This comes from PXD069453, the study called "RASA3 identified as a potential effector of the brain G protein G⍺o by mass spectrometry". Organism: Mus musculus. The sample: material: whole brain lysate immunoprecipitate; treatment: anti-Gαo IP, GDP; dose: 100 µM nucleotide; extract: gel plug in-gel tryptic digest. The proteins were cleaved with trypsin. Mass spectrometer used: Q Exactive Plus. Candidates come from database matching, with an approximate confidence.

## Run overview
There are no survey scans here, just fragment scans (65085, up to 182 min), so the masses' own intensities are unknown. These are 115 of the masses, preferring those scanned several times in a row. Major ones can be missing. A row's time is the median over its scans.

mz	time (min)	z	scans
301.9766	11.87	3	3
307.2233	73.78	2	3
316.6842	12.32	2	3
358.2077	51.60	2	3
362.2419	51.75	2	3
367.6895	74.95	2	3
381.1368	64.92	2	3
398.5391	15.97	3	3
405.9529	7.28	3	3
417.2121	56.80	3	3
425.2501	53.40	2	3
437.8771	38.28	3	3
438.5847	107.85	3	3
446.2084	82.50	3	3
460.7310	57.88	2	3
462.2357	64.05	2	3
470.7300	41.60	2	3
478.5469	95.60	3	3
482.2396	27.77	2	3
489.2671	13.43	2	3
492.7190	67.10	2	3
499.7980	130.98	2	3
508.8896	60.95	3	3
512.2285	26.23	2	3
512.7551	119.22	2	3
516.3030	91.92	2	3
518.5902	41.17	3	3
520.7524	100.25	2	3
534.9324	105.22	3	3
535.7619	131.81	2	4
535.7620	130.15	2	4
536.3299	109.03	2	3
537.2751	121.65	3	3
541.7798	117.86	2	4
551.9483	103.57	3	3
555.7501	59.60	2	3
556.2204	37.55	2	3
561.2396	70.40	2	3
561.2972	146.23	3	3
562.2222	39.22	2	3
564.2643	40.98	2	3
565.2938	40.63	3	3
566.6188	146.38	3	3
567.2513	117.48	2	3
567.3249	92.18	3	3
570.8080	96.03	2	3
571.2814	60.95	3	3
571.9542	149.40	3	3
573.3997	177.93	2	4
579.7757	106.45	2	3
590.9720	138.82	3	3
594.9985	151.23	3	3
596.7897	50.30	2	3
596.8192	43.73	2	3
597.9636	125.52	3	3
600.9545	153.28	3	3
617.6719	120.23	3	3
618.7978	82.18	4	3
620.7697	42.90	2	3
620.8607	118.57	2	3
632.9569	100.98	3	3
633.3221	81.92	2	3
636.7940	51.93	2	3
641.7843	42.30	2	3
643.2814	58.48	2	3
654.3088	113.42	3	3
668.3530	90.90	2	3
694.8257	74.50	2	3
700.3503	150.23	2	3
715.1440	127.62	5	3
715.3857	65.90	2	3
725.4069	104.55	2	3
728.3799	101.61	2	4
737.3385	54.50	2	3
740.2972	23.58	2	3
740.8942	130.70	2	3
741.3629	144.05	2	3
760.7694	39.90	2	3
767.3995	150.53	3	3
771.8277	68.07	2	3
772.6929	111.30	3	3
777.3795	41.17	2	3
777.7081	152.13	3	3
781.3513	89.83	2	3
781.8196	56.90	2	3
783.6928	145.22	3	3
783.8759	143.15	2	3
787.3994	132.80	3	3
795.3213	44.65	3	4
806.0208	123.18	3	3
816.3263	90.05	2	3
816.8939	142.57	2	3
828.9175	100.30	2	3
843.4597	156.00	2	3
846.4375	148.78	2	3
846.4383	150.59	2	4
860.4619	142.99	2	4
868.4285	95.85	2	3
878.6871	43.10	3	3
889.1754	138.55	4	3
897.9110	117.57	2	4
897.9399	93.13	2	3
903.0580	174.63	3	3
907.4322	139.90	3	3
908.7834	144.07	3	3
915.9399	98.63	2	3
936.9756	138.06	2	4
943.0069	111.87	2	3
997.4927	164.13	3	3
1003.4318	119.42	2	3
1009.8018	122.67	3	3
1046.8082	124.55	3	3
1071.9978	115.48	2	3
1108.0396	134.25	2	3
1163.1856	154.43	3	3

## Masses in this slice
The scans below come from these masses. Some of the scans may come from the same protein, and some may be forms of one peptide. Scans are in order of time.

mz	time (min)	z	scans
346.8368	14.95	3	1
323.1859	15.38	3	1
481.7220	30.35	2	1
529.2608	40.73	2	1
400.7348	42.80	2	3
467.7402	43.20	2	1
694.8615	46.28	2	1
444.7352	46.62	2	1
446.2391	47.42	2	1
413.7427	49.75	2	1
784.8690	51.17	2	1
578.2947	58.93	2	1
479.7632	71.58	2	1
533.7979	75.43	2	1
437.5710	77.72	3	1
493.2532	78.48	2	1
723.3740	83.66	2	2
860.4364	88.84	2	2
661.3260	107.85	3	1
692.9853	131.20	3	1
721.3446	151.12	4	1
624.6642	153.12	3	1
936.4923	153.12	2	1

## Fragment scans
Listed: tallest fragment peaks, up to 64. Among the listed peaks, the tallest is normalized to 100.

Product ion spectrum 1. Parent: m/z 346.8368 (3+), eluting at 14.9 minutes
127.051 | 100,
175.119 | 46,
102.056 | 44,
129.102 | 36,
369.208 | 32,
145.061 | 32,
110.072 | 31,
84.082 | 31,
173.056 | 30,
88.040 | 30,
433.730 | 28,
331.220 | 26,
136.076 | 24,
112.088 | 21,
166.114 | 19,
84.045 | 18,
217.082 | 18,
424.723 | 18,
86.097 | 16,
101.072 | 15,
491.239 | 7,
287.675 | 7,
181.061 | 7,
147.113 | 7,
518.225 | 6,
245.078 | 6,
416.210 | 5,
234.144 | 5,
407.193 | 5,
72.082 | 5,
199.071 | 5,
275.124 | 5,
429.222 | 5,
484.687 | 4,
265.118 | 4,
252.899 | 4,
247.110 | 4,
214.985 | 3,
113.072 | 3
Marked peaks:
175.12,y1 +R
331.22,y2 +R
166.11,y2^2
287.68,y4^2 +KD
369.21,y5^2 +Y
433.73,y6^2 +E
491.24,y7^2 +D
173.06,b2 +GD
429.22,y3-NH3
424.72,y6-H2O^2
145.06,a2
407.19,internal YKD
84.05,E-H2O immonium
84.08,K-NH3 immonium
88.04,D immonium
102.06,E immonium
112.09,R-NH3 immonium
136.08,Y immonium
Leading candidate: GDEYKDRR
Confidence: 0.99
From: Synaptic vesicle glycoprotein 2C (Sv2c, Q69ZS6)

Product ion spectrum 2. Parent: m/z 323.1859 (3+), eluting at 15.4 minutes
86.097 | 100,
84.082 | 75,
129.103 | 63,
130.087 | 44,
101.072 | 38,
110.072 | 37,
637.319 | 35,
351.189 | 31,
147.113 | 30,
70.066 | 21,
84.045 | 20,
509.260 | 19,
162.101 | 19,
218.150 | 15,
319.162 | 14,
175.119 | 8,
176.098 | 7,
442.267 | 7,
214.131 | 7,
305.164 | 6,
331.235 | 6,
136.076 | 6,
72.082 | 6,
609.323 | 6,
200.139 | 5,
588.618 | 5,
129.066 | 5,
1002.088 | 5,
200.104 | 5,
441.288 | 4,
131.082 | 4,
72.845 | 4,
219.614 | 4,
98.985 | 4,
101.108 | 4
Marked peaks:
147.11,y1 +K
218.15,y2 +A
331.24,y3 +I
214.13,b2 +RG
351.19,b3 +H
176.10,b3^2
219.61,b4^2 +S
509.26,b5 +A
637.32,b6 +Q
319.16,b6^2
129.10,y1-H2O
130.09,y1-NH3
200.14,y2-H2O
442.27,y4-NH3
609.32,a6
200.10,internal AQ
84.05,Q-NH3 immonium
84.08,K-NH3 immonium
86.10,L/I immonium
101.07,Q immonium
101.11,K immonium
110.07,H immonium
Leading candidate: RGHSAQIAK
Confidence: 0.99
From: Kinesin-1 heavy chain (Kif5b, Q61768) (or a close relative)

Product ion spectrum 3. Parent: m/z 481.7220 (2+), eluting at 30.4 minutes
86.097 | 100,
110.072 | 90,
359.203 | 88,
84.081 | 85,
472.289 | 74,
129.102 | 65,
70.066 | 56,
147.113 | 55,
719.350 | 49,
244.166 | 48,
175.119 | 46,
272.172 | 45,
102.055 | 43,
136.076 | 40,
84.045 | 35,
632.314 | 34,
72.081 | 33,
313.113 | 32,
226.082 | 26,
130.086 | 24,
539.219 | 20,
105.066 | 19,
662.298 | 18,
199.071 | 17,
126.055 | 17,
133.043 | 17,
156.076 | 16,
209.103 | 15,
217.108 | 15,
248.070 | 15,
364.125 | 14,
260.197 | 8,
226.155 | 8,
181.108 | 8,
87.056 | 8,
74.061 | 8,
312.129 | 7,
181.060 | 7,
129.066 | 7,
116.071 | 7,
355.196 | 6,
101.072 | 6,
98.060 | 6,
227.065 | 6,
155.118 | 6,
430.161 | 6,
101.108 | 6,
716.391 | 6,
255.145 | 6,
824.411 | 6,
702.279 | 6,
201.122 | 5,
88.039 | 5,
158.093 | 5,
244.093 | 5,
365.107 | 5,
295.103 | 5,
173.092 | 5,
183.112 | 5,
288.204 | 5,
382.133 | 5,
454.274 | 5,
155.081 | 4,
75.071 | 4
Marked peaks:
175.12,y1 +R
272.17,y2 +P
359.20,y3 +S
472.29,y4 +L
632.31,y5 +C[+57.0215]
719.35,y6 +S
244.09,b2 +EN
158.09,y1-NH3
255.15,y2-NH3
454.27,y4-H2O
226.08,b2-H2O
227.07,b2-NH3
313.11,b3-H2O
102.06,a1
183.11,internal LS-H2O
201.12,internal LS
248.07,internal SC[+57.0215]
70.07,P immonium
84.05,E-H2O immonium
86.10,L/I immonium
87.06,N immonium
133.04,C(cam) immonium
Leading candidate: ENSC[+57.0215]LSPR
Confidence: 0.99
From: Dedicator of cytokinesis protein 4 (Dock4, P59764)

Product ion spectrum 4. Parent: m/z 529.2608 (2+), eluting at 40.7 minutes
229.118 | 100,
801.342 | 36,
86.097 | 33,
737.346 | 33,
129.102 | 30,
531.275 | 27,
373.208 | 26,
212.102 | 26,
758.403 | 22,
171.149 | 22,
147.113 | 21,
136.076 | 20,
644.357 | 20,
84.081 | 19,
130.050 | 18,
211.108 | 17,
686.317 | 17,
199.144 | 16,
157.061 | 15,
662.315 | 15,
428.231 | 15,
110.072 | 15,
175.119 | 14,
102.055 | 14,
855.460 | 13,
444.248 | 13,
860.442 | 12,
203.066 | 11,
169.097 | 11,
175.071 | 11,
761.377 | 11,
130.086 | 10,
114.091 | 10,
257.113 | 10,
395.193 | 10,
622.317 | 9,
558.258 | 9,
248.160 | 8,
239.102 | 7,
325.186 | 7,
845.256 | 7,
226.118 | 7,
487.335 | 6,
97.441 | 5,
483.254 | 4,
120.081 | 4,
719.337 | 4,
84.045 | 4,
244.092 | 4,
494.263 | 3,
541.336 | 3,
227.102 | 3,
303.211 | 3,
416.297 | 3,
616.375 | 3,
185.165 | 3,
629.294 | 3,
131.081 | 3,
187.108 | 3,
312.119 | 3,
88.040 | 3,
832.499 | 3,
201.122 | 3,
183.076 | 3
Marked peaks:
147.11,y1 +K
373.21,y3 +PE
444.25,y4 +A
531.28,y5 +S
644.36,y6 +L
758.40,y7 +N
855.46,y8 +P
428.23,y8^2
203.07,b2 +SD
129.10,y1-H2O
130.09,y1-NH3
175.07,a2
325.19,internal PNL
483.25,internal PNLSA
84.05,E-H2O immonium
84.08,K-NH3 immonium
86.10,L/I immonium
88.04,D immonium
102.06,E immonium
Leading candidate: SDPNLSAPEK
Confidence: 0.99
From: Dedicator of cytokinesis protein 4 (Dock4, P59764)

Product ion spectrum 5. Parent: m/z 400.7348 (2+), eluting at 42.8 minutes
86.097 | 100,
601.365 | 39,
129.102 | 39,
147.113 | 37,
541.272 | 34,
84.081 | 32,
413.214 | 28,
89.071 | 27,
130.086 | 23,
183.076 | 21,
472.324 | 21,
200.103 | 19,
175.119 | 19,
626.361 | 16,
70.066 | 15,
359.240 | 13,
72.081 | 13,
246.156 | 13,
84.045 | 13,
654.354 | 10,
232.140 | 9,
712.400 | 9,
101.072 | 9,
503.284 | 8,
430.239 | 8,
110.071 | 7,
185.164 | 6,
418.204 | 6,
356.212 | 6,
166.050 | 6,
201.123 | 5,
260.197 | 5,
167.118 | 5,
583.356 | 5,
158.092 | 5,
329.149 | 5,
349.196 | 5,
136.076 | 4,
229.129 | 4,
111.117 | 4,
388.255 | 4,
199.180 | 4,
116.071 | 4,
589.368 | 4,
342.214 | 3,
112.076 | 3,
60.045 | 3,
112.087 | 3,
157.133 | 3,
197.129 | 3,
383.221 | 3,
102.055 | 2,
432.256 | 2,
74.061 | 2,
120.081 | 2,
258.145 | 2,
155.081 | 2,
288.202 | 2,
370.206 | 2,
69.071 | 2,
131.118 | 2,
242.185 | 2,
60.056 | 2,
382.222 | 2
Marked peaks:
175.12,y1 +R
246.16,y2 +A
359.24,y3 +L
472.32,y4 +I
601.37,y5 +E
200.10,b2 +AQ
329.15,b3 +E
158.09,y1-NH3
229.13,y2-NH3
342.21,y3-NH3
583.36,y5-H2O
712.40,y6-NH3
356.21,y6-H2O^2
183.08,b2-NH3
84.05,E-H2O immonium
86.10,L/I immonium
101.07,Q immonium
102.06,E immonium
112.09,R-NH3 immonium
Leading candidate: AQEILAR
Confidence: 0.99
From: Sodium/potassium-transporting ATPase subunit alpha-3 (Atp1a3, Q6PIC6)

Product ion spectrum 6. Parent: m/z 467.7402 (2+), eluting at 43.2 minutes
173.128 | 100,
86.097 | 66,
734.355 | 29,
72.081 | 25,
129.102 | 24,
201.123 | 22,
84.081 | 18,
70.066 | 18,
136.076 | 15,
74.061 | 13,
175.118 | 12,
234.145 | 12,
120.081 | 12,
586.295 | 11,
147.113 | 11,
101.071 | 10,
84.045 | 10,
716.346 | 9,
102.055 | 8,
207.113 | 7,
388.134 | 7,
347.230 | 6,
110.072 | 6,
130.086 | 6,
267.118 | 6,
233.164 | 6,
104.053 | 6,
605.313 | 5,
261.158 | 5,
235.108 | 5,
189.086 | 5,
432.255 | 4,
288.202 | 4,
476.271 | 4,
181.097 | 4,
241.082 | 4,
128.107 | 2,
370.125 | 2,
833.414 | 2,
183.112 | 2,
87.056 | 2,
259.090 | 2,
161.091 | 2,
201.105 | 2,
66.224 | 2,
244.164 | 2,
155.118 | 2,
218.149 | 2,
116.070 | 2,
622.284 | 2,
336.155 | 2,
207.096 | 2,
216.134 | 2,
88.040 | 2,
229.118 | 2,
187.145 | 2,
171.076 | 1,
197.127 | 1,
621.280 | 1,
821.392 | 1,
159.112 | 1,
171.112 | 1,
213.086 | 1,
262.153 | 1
Marked peaks:
147.11,y1 +K
234.15,y2 +S
347.23,y3 +L
476.27,y4 +E
605.31,y5 +E
734.36,y6 +E
201.12,b2 +TV
129.10,y1-H2O
130.09,y1-NH3
216.13,y2-H2O
716.35,y6-H2O
183.11,b2-H2O
74.06,a1
173.13,a2
229.12,internal VE
241.08,internal EE-H2O
259.09,internal EE
370.13,internal EEE-H2O
388.13,internal EEE
72.08,V immonium
84.05,E-H2O immonium
84.08,K-NH3 immonium
86.10,L/I immonium
102.06,E immonium
Leading candidate: TVEEELSK
Confidence: 0.99
From: Vacuolar protein sorting-associated protein 8 homolog (Vps8, Q0P5W1)

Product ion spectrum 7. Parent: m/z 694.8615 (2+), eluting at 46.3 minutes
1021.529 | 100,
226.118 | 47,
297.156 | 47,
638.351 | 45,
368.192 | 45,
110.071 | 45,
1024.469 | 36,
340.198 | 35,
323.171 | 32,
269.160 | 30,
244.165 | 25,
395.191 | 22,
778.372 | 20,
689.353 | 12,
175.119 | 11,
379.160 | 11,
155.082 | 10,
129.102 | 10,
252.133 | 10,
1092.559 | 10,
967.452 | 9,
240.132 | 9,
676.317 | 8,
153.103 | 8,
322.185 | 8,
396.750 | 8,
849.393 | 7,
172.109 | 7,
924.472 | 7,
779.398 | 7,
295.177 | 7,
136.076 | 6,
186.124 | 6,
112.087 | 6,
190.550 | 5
Marked peaks:
244.17,y2 +PK
638.35,y6
924.47,y10
1021.53,y11 +P
1092.56,y12 +A
155.08,b2 +GP
226.12,b3 +A
297.16,b4 +A
368.19,b5 +A
129.10,y1-H2O
779.40,y8-NH3
269.16,a4
340.20,a5
240.13,internal PAA
395.19,internal PPAE
Leading candidate: GPAAAPGAASPPAEPK
Confidence: 0.90
From: Ubiquilin-2 (Ubqln2, Q9QZM0)

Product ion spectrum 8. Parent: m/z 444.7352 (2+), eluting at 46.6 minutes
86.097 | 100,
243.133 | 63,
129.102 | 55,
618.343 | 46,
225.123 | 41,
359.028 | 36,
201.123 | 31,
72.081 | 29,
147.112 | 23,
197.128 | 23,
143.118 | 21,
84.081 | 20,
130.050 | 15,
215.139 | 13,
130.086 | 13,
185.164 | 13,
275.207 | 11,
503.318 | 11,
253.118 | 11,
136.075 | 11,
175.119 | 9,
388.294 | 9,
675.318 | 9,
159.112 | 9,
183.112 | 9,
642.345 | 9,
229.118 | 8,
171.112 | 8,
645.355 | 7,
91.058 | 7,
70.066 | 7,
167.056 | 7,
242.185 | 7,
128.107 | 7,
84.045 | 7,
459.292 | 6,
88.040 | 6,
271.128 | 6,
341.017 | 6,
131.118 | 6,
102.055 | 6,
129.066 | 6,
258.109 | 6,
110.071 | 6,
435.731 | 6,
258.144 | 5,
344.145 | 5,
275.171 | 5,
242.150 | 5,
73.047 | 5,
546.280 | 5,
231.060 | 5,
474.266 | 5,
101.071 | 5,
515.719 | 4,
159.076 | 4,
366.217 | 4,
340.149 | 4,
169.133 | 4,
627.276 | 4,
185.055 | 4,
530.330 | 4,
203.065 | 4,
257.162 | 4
Marked peaks:
147.11,y1 +K
275.21,y2 +K
388.29,y3 +L
503.32,y4 +D
618.34,y5 +D
366.22,y6^2 +L
271.13,b2 +[+42.0106]-DL
129.10,y1-H2O
130.09,y1-NH3
253.12,b2-H2O
130.05,a1
243.13,a2
435.73,p-H2O^2
344.15,internal LDD
84.08,K-NH3 immonium
86.10,L/I immonium
88.04,D immonium
Leading candidate: [+42.0106]-DLDDLKK
Confidence: 0.90
From: Sodium/potassium-transporting ATPase subunit alpha-3 (Atp1a3, Q6PIC6) (or a close relative)

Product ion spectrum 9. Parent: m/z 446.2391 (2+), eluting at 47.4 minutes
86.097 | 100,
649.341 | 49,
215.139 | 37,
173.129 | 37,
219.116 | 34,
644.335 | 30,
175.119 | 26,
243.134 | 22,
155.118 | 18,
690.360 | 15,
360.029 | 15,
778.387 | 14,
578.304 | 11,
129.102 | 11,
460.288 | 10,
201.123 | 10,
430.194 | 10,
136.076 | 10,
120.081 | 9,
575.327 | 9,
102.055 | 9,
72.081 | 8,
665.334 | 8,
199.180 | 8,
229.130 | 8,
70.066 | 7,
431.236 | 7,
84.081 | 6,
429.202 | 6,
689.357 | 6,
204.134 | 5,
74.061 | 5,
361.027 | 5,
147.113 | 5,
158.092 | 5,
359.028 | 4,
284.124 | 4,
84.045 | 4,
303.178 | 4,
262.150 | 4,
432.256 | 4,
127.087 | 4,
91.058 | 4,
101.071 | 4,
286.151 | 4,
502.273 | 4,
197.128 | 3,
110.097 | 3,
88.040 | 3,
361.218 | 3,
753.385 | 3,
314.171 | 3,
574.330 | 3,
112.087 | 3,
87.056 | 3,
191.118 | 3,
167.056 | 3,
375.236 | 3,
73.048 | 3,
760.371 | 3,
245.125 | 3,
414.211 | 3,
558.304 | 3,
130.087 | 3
Marked peaks:
175.12,y1 +R
303.18,y2 +Q
431.24,y3 +Q
578.30,y4 +F
649.34,y5 +A
778.39,y6 +E
243.13,b2 +LE
314.17,b3 +A
158.09,y1-NH3
286.15,y2-NH3
414.21,y3-NH3
760.37,y6-H2O
215.14,a2
84.05,E-H2O immonium
86.10,L/I immonium
101.07,Q immonium
102.06,E immonium
112.09,R-NH3 immonium
120.08,F immonium
Leading candidate: LEAFQQR
Confidence: 0.99
From: Dedicator of cytokinesis protein 4 (Dock4, P59764) (or a close relative)

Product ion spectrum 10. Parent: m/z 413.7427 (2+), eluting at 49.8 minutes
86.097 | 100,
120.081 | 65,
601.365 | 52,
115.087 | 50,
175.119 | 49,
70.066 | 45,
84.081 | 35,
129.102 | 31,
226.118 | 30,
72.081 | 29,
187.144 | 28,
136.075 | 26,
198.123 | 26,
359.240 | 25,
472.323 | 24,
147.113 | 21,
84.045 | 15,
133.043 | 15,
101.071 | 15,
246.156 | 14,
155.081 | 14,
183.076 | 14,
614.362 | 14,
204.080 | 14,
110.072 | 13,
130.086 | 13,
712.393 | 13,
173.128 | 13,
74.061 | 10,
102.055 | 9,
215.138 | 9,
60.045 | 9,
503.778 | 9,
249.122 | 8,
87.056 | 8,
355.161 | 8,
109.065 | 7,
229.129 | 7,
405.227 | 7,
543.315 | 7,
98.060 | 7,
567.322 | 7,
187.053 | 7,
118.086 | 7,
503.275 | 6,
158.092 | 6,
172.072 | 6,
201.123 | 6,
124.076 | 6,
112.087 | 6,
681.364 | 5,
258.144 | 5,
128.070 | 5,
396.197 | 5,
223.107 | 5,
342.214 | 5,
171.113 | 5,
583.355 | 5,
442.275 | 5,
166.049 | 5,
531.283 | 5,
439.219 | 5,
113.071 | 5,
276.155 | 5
Relative to scan 5, the neutral mass is about 26.02 Da heavier. Recurring here: that scan's y1, y2, y3, y4 and y5. Shifted by that mass: scan 5's b2 to 226.12, b3 to 355.16.
Marked peaks:
175.12,y1 +R
246.16,y2 +A
359.24,y3 +L
472.32,y4 +I
601.37,y5 +E
98.06,b1 +[+26.0157]-A
226.12,b2 +Q
355.16,b3 +E
158.09,y1-NH3
229.13,y2-NH3
342.21,y3-NH3
583.36,y5-H2O
712.39,y6-NH3
70.07,a1
198.12,a2
405.23,p-NH3^2
84.05,E-H2O immonium
86.10,L/I immonium
101.07,Q immonium
102.06,E immonium
112.09,R-NH3 immonium
Leading candidate: [+26.0157]-AQEILAR
Confidence: 0.90
From: Sodium/potassium-transporting ATPase subunit alpha-3 (Atp1a3, Q6PIC6)

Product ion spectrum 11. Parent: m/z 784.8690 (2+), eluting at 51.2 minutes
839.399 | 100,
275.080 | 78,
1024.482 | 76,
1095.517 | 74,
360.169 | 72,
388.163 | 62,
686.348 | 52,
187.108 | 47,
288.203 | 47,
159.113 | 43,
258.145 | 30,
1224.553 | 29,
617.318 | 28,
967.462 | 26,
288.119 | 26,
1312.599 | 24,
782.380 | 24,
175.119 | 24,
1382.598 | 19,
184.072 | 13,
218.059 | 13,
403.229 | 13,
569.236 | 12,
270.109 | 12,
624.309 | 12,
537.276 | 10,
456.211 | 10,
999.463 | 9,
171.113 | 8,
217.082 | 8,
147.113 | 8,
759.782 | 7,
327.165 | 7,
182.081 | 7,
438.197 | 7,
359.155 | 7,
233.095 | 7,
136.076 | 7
Marked peaks:
175.12,y1 +R
537.28,y4 +SFQ
624.31,y5 +S
782.38,y7 +GT
839.40,y8 +G
967.46,y9 +Q
1024.48,y10 +G
1095.52,y11 +A
1224.55,y12 +E
187.11,b2 +SV
258.15,b3 +A
327.17,b4-H2O
456.21,b5-H2O
159.11,a2
171.11,internal VA
217.08,internal SE
270.11,internal ASE-H2O
288.12,internal ASE
359.16,internal ASEA
Leading candidate: SVASEAGQGGTSSFQR
Confidence: 0.99
From: Elongator complex protein 4 (Elp4, Q9ER73)

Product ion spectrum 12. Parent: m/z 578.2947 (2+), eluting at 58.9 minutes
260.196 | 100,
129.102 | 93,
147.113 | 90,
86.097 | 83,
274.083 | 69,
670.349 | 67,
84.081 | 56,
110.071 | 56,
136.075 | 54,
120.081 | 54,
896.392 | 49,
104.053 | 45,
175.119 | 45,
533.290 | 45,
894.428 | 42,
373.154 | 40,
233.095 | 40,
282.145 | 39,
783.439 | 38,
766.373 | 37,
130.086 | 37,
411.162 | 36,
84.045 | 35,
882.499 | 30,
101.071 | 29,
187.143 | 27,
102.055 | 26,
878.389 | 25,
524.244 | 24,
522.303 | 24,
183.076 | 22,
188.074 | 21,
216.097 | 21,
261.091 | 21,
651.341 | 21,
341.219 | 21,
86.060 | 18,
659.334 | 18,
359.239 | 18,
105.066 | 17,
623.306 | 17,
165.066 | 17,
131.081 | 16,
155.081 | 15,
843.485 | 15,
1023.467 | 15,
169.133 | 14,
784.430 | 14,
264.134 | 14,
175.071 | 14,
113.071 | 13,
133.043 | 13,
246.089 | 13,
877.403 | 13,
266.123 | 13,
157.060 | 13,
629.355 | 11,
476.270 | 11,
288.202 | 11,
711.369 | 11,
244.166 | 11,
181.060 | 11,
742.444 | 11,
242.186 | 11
Marked peaks:
147.11,y1 +K
260.20,y2 +L
476.27,y4 +TD
533.29,y5 +G
670.35,y6 +H
783.44,y7 +I
882.50,y8 +V
274.08,b2 +[+42.0106]-AC[+57.0215]
373.15,b3 +V
896.39,b8
129.10,y1-H2O
130.09,y1-NH3
242.19,y2-H2O
878.39,b8-H2O
86.06,a1
246.09,a2
411.16,internal HGTD
84.08,K-NH3 immonium
86.10,L/I immonium
110.07,H immonium
133.04,C(cam) immonium
Leading candidate: [+42.0106]-AC[+57.0215]VIHGTDLK
Confidence: 0.90
From: Sodium/potassium-transporting ATPase subunit alpha-3 (Atp1a3, Q6PIC6)

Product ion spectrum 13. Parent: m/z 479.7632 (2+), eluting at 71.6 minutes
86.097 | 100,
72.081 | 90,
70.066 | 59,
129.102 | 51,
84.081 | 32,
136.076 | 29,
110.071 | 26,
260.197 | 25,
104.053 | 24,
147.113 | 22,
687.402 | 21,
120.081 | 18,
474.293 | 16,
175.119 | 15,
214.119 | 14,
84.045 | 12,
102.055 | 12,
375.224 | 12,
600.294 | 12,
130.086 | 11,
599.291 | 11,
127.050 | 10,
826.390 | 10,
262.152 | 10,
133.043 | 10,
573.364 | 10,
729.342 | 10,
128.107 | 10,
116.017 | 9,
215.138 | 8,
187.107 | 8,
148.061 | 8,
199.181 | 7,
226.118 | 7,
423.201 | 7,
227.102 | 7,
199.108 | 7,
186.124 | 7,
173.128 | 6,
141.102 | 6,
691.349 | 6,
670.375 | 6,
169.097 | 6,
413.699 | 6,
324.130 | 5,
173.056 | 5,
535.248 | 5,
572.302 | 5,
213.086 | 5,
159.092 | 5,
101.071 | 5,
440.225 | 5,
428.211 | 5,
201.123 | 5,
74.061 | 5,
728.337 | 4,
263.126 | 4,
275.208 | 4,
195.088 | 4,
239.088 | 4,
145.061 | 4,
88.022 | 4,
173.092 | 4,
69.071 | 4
Marked peaks:
147.11,y1 +K
260.20,y2 +L
375.22,y3 +D
474.29,y4 +V
573.36,y5 +V
687.40,y6 +N
173.06,b2 +GD
129.10,y1-H2O
130.09,y1-NH3
670.38,y6-NH3
145.06,a2
428.21,internal DVNV
72.08,V immonium
84.08,K-NH3 immonium
86.10,L/I immonium
Leading candidate: GDVNVVDLK
Confidence: 0.99
From: Dual specificity calcium/calmodulin-dependent 3',5'-cyclic nucleotide phosphodiesterase 1A (Pde1a, Q61481)

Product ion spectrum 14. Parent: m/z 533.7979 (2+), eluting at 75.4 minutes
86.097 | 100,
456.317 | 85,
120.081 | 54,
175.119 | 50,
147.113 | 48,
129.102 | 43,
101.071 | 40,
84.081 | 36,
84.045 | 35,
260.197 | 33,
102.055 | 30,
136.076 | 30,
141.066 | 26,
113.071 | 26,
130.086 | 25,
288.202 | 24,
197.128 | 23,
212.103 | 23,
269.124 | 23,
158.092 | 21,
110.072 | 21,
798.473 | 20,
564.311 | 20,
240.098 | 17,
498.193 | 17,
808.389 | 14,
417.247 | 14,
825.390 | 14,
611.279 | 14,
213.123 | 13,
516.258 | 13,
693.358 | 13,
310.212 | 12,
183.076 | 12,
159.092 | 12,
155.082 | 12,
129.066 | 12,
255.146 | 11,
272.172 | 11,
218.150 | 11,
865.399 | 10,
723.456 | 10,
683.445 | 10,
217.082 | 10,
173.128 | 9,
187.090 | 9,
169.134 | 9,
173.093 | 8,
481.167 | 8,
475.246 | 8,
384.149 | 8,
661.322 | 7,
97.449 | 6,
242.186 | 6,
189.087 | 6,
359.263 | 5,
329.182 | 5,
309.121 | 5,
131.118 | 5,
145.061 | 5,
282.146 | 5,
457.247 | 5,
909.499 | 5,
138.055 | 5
Marked peaks:
147.11,y1 +K
260.20,y2 +L
359.26,y3 +V
456.32,y4 +P
683.45,y6 +NI
798.47,y7 +D
84.05,b1 +[+26.0157]-G
141.07,b2 +G
269.12,b3 +Q
384.15,b4 +D
498.19,b5 +N
611.28,b6 +I
129.10,y1-H2O
130.09,y1-NH3
242.19,y2-H2O
909.50,y8-NH3
481.17,b5-NH3
113.07,a2
310.21,internal IPV
84.08,K-NH3 immonium
86.10,L/I immonium
101.07,Q immonium
Leading candidate: [+26.0157]-GGQDNIPVLK
Confidence: 0.85
From: Sodium/potassium-transporting ATPase subunit alpha-3 (Atp1a3, Q6PIC6)

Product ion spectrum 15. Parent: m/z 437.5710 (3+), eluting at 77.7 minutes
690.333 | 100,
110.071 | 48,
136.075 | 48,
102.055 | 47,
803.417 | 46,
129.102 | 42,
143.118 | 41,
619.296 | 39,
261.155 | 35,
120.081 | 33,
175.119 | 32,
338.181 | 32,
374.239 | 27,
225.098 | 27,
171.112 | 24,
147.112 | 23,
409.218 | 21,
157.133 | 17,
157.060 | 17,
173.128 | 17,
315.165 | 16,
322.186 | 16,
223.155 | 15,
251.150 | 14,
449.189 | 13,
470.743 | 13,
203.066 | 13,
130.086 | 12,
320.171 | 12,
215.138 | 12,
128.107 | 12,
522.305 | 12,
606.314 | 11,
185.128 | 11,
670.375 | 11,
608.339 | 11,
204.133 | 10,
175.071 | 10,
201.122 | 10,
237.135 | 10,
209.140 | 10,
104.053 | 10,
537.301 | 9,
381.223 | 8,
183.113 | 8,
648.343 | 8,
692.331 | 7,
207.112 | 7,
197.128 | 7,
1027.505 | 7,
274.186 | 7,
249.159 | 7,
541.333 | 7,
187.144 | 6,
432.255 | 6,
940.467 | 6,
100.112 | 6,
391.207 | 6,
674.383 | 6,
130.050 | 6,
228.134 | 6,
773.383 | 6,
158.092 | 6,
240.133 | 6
Marked peaks:
175.12,y1 +R
449.19,y3 +C[+57.0215]N
225.10,y3^2
619.30,y5 +GL
690.33,y6 +A
803.42,y7 +I
940.47,y8 +H
470.74,y8^2
1027.51,y9 +S
606.31,y11^2 +AL
171.11,b2 +VA
158.09,y1-NH3
143.12,a2
320.17,internal LSH-H2O
322.19,internal HIA
338.18,internal LSH
409.22,internal ALSH
110.07,H immonium
Leading candidate: VALSHIAGLC[+57.0215]NR
Confidence: 0.99
From: Sodium/potassium-transporting ATPase subunit alpha-3 (Atp1a3, Q6PIC6)

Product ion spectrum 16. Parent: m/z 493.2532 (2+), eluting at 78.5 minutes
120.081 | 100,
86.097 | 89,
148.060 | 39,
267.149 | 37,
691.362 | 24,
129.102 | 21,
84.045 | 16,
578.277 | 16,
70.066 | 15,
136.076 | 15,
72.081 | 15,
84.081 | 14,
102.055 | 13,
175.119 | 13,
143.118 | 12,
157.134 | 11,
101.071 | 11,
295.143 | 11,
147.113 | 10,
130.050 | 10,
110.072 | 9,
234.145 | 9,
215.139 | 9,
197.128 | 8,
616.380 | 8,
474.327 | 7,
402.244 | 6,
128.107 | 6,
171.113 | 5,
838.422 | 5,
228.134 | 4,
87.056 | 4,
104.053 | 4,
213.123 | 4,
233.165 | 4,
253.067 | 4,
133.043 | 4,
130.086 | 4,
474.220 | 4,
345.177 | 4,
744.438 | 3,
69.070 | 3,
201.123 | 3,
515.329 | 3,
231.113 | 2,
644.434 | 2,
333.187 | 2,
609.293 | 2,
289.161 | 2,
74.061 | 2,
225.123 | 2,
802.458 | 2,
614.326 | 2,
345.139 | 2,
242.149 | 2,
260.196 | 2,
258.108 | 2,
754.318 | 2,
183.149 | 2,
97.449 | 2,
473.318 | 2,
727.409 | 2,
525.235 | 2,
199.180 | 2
Marked peaks:
147.11,y1 +K
234.15,y2 +S
578.28,y5 +SQE
691.36,y6 +L
838.42,y7 +F
295.14,b2 +FF
129.10,y1-H2O
130.09,y1-NH3
345.18,y3-H2O
474.22,y4-NH3
267.15,a2
201.12,internal LS
258.11,internal QE
345.14,internal SQE
84.05,E-H2O immonium
84.08,K-NH3 immonium
86.10,L/I immonium
101.07,Q immonium
102.06,E immonium
120.08,F immonium
Leading candidate: FFLSQESK
Confidence: 0.99
From: Dedicator of cytokinesis protein 4 (Dock4, P59764)

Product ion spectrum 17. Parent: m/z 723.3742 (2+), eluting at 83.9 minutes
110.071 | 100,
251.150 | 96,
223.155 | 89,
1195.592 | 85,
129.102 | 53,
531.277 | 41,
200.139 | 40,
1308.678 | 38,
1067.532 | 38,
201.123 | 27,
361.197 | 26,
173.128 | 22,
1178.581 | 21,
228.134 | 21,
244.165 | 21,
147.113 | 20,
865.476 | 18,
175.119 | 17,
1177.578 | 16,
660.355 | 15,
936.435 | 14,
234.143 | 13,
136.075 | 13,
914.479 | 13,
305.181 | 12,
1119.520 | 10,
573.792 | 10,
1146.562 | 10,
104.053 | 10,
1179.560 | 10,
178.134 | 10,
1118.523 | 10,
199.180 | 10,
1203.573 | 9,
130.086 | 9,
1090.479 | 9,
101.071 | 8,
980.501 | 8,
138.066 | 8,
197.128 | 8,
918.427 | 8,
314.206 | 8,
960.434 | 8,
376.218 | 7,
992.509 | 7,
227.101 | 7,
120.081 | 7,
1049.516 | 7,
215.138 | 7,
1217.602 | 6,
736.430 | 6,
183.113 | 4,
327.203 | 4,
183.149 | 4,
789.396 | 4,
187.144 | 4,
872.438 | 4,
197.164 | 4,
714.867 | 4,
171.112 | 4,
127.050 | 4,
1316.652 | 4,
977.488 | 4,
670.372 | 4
Marked peaks:
175.12,y1 +R
736.43,y6
865.48,y7 +E
980.50,y8 +D
1067.53,y9 +S
1195.59,y10 +Q
1308.68,y11 +L
251.15,b2 +HL
1049.52,y9-H2O
1177.58,y10-H2O
361.20,b3-H2O
223.16,a2
187.14,internal LT-CO
197.13,internal LT-H2O
215.14,internal LT
101.07,Q immonium
110.07,H immonium
136.08,Y immonium
1178.58,y10-H2O isotope
Leading candidate: HLQSDEYALLTR
Confidence: 0.99
From: Synaptic vesicle glycoprotein 2C (Sv2c, Q69ZS6)
Likely interfering peptide: KLLDELSDPEASK, 2+, precursor 722.88. Ions: y1 147.11, y2 234.14, y3 305.18, y5 531.28, b8 914.48, y11 1203.57, y12 1316.65

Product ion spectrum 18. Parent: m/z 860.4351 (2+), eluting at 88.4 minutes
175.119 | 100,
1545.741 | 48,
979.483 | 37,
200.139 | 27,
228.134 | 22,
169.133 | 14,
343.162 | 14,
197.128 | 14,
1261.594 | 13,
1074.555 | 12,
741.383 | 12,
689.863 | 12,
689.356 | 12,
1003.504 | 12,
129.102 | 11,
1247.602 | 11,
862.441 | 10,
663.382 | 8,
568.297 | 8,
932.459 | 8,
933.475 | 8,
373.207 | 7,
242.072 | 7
Marked peaks: none made
Leading candidate: no peptide assigned

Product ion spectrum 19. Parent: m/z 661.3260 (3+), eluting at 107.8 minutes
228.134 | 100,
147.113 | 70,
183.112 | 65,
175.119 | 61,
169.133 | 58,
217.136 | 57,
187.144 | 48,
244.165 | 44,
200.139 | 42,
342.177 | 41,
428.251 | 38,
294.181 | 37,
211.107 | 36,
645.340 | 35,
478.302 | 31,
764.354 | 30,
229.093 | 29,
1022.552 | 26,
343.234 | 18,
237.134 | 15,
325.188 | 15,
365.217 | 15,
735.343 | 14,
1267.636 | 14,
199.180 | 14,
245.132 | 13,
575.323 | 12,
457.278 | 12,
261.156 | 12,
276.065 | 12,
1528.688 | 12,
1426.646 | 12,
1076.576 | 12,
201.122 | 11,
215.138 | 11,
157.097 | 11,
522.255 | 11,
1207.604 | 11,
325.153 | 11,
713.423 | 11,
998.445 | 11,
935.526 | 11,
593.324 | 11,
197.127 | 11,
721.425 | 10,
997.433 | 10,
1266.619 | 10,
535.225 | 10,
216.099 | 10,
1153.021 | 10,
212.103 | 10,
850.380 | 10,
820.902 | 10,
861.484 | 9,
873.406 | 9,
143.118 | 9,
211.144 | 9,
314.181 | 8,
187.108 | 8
Marked peaks:
147.11,y1 +K
294.18,y2 +F
365.22,y3 +A
183.11,y3^2
478.30,y4 +L
593.32,y5 +D
721.43,y6 +K
935.53,y8 +DV
1022.55,y9 +S
1266.62,y11 +DE
1426.65,y12 +C[+57.0215]
764.35,y13^2 +T
820.90,y14^2 +L
228.13,b2 +LN
342.18,b3 +N
575.32,y5-H2O
211.11,b2-NH3
325.15,b3-NH3
200.14,a2
314.18,a3
187.14,internal LT-CO
197.13,internal LT-H2O
215.14,internal LT
229.09,internal NN
276.07,internal C[+57.0215]D
428.25,internal KDLA
Leading candidate: LNNLTC[+57.0215]DESDVKDLAFK
Confidence: 0.99
From: Elongator complex protein 4 (Elp4, Q9ER73)

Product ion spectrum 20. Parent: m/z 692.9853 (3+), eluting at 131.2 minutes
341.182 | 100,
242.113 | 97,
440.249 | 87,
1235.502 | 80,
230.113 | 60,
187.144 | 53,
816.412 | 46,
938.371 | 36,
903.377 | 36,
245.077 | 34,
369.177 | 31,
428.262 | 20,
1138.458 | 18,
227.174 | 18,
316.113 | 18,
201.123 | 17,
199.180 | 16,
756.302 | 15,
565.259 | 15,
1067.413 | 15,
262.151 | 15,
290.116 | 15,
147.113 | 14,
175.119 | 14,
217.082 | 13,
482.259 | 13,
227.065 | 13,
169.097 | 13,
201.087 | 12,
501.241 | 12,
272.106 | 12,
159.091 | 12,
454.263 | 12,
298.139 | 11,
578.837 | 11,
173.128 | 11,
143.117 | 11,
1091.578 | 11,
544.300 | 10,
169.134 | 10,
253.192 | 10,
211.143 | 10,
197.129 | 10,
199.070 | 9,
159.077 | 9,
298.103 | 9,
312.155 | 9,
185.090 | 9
Marked peaks:
175.12,y1 +R
262.15,y2 +S
565.26,y5 +SSE
938.37,y8 +DEE
1067.41,y9 +E
1138.46,y10 +A
1235.50,y11 +P
242.11,b2 +[+42.0106]-AQ
341.18,b3 +V
440.25,b4 +V
159.08,internal SA
169.10,internal PA
199.07,internal ES-H2O
201.09,internal AE
211.14,internal LP
217.08,internal ES
227.07,internal ED-H2O
245.08,internal ED
272.11,internal MSA-H2O
290.12,internal MSA
298.10,internal AED-H2O
298.14,internal PAE
316.11,internal AED
Leading candidate: [+42.0106]-AQVVMSALPAEDEESSESR
Confidence: 0.99
From: General transcription factor II-I (Gtf2i, Q9ESZ8)

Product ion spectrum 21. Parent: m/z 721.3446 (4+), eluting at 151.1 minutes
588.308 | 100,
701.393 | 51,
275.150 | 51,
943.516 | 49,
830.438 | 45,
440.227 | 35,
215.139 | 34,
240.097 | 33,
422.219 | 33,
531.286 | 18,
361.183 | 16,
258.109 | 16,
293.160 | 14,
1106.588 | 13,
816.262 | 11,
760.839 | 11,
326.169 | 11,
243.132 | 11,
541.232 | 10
Marked peaks:
361.18,y3 +GER
531.29,y5 +GL
588.31,y6 +G
701.39,y7 +L
830.44,y8 +E
943.52,y9 +L
1106.59,y10 +Y
258.11,b2 +EQ
240.10,b2-H2O
215.14,internal LE-CO
243.13,internal LE
326.17,internal PLD
Leading candidate: EQPLDEEM[+15.9949]KEAFQNAYLELGGLGER
Confidence: 0.90
From: Sodium/potassium-transporting ATPase subunit alpha-3 (Atp1a3, Q6PIC6)

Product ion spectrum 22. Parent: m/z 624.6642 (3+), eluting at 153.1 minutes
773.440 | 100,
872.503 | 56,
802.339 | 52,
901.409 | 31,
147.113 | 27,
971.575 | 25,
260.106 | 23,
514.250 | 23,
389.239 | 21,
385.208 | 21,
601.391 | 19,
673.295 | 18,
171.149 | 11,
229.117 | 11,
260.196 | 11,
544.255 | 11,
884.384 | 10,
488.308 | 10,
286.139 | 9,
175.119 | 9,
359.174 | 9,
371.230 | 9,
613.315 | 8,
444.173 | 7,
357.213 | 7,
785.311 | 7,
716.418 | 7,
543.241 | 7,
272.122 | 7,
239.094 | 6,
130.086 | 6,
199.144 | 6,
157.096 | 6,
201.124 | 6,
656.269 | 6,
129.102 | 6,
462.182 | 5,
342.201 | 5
Marked peaks:
147.11,y1 +K
260.20,y2 +I
389.24,y3 +E
488.31,y4 +V
601.39,y5 +L
716.42,y6 +D
773.44,y7 +G
872.50,y8 +V
971.58,y9 +V
260.11,b2 +MQ
359.17,b3 +V
544.26,b5 +NA
673.30,b6 +E
802.34,b7 +E
901.41,b8 +V
129.10,y1-H2O
130.09,y1-NH3
371.23,y3-H2O
656.27,b6-NH3
785.31,b7-NH3
884.38,b8-NH3
157.10,internal VG
171.15,internal VV-CO
199.14,internal VV
201.12,internal EV-CO
229.12,internal EV
272.12,internal VGD
286.14,internal GDL
342.20,internal LVE
385.21,internal VGDL
444.17,internal NAEE
Leading candidate: MQVNAEEVVVGDLVEIK
Confidence: 0.99
From: Sodium/potassium-transporting ATPase subunit alpha-3 (Atp1a3, Q6PIC6)

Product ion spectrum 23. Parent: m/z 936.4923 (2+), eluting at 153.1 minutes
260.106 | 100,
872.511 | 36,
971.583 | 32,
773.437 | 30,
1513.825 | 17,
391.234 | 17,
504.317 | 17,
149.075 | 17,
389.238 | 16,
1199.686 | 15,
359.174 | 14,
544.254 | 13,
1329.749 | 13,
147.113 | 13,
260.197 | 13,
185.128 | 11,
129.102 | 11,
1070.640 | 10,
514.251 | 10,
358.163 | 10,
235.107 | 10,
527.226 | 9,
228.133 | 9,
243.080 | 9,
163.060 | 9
The same neutral mass as scan 22, at another charge and at about the same time. Recurring here: scan 22's b3, b5, y1, y2, y3, y7, y8 and y9.
Marked peaks:
147.11,y1 +K
260.20,y2 +I
389.24,y3 +E
773.44,y7
872.51,y8 +V
971.58,y9 +V
1070.64,y10 +V
1199.69,y11 +E
1513.83,y14 +NAE
260.11,b2 +MQ
359.17,b3 +V
544.25,b5 +NA
129.10,y1-H2O
243.08,b2-NH3
527.23,b5-NH3
228.13,internal QV
358.16,internal EEV
Leading candidate: MQVNAEEVVVGDLVEIK
Confidence: 0.99
From: Sodium/potassium-transporting ATPase subunit alpha-3 (Atp1a3, Q6PIC6)

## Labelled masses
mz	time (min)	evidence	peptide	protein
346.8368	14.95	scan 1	GDEYKDRR	Sv2c
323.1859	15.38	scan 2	RGHSAQIAK	Kif5b (or a close relative)
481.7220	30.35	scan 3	ENSC[+57.0215]LSPR	Dock4
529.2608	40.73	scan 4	SDPNLSAPEK	Dock4
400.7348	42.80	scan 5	AQEILAR	Atp1a3
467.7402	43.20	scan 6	TVEEELSK	Vps8
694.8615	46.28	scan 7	GPAAAPGAASPPAEPK	Ubqln2
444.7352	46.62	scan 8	[+42.0106]-DLDDLKK	Atp1a3 (or a close relative)
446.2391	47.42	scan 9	LEAFQQR	Dock4 (or a close relative)
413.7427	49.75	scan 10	[+26.0157]-AQEILAR	Atp1a3
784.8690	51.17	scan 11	SVASEAGQGGTSSFQR	Elp4
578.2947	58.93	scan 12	[+42.0106]-AC[+57.0215]VIHGTDLK	Atp1a3
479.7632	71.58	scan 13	GDVNVVDLK	Pde1a
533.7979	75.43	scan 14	[+26.0157]-GGQDNIPVLK	Atp1a3
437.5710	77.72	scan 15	VALSHIAGLC[+57.0215]NR	Atp1a3
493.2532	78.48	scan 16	FFLSQESK	Dock4
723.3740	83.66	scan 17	HLQSDEYALLTR	Sv2c
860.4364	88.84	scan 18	unlabelled	-
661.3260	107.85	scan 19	LNNLTC[+57.0215]DESDVKDLAFK	Elp4
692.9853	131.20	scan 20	[+42.0106]-AQVVMSALPAEDEESSESR	Gtf2i
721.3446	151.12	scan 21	EQPLDEEM[+15.9949]KEAFQNAYLELGGLGER	Atp1a3
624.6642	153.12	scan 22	MQVNAEEVVVGDLVEIK	Atp1a3
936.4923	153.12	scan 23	MQVNAEEVVVGDLVEIK	Atp1a3

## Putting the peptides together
- Scans 1 and 17: 2 peptides of Synaptic vesicle glycoprotein 2C (Sv2c, Q69ZS6). These scans cover residues 114-121 and 460-471 of its 727 residues.
- Scans 3, 4, 9 and 16: 4 peptides of Dedicator of cytokinesis protein 4 (Dock4, P59764). These scans cover residues 744-751, 1354-1360, 1721-1728 and 1759-1768 of its 1978 residues. 1 of the peptides could also come from a close relative.
- Scans 5, 8, 10, 12, 14, 15, 21, 22 and 23: 7 peptides of Sodium/potassium-transporting ATPase subunit alpha-3 (Atp1a3, Q6PIC6). These scans cover residues 21-27, 58-64, 168-184, 409-420, 425-434, 517-541 and 652-661 of its 1013 residues. 1 of the peptides could also come from a close relative.
- Scans 11 and 19: 2 peptides of Elongator complex protein 4 (Elp4, Q9ER73). These scans cover residues 16-31 and 354-370 of its 422 residues.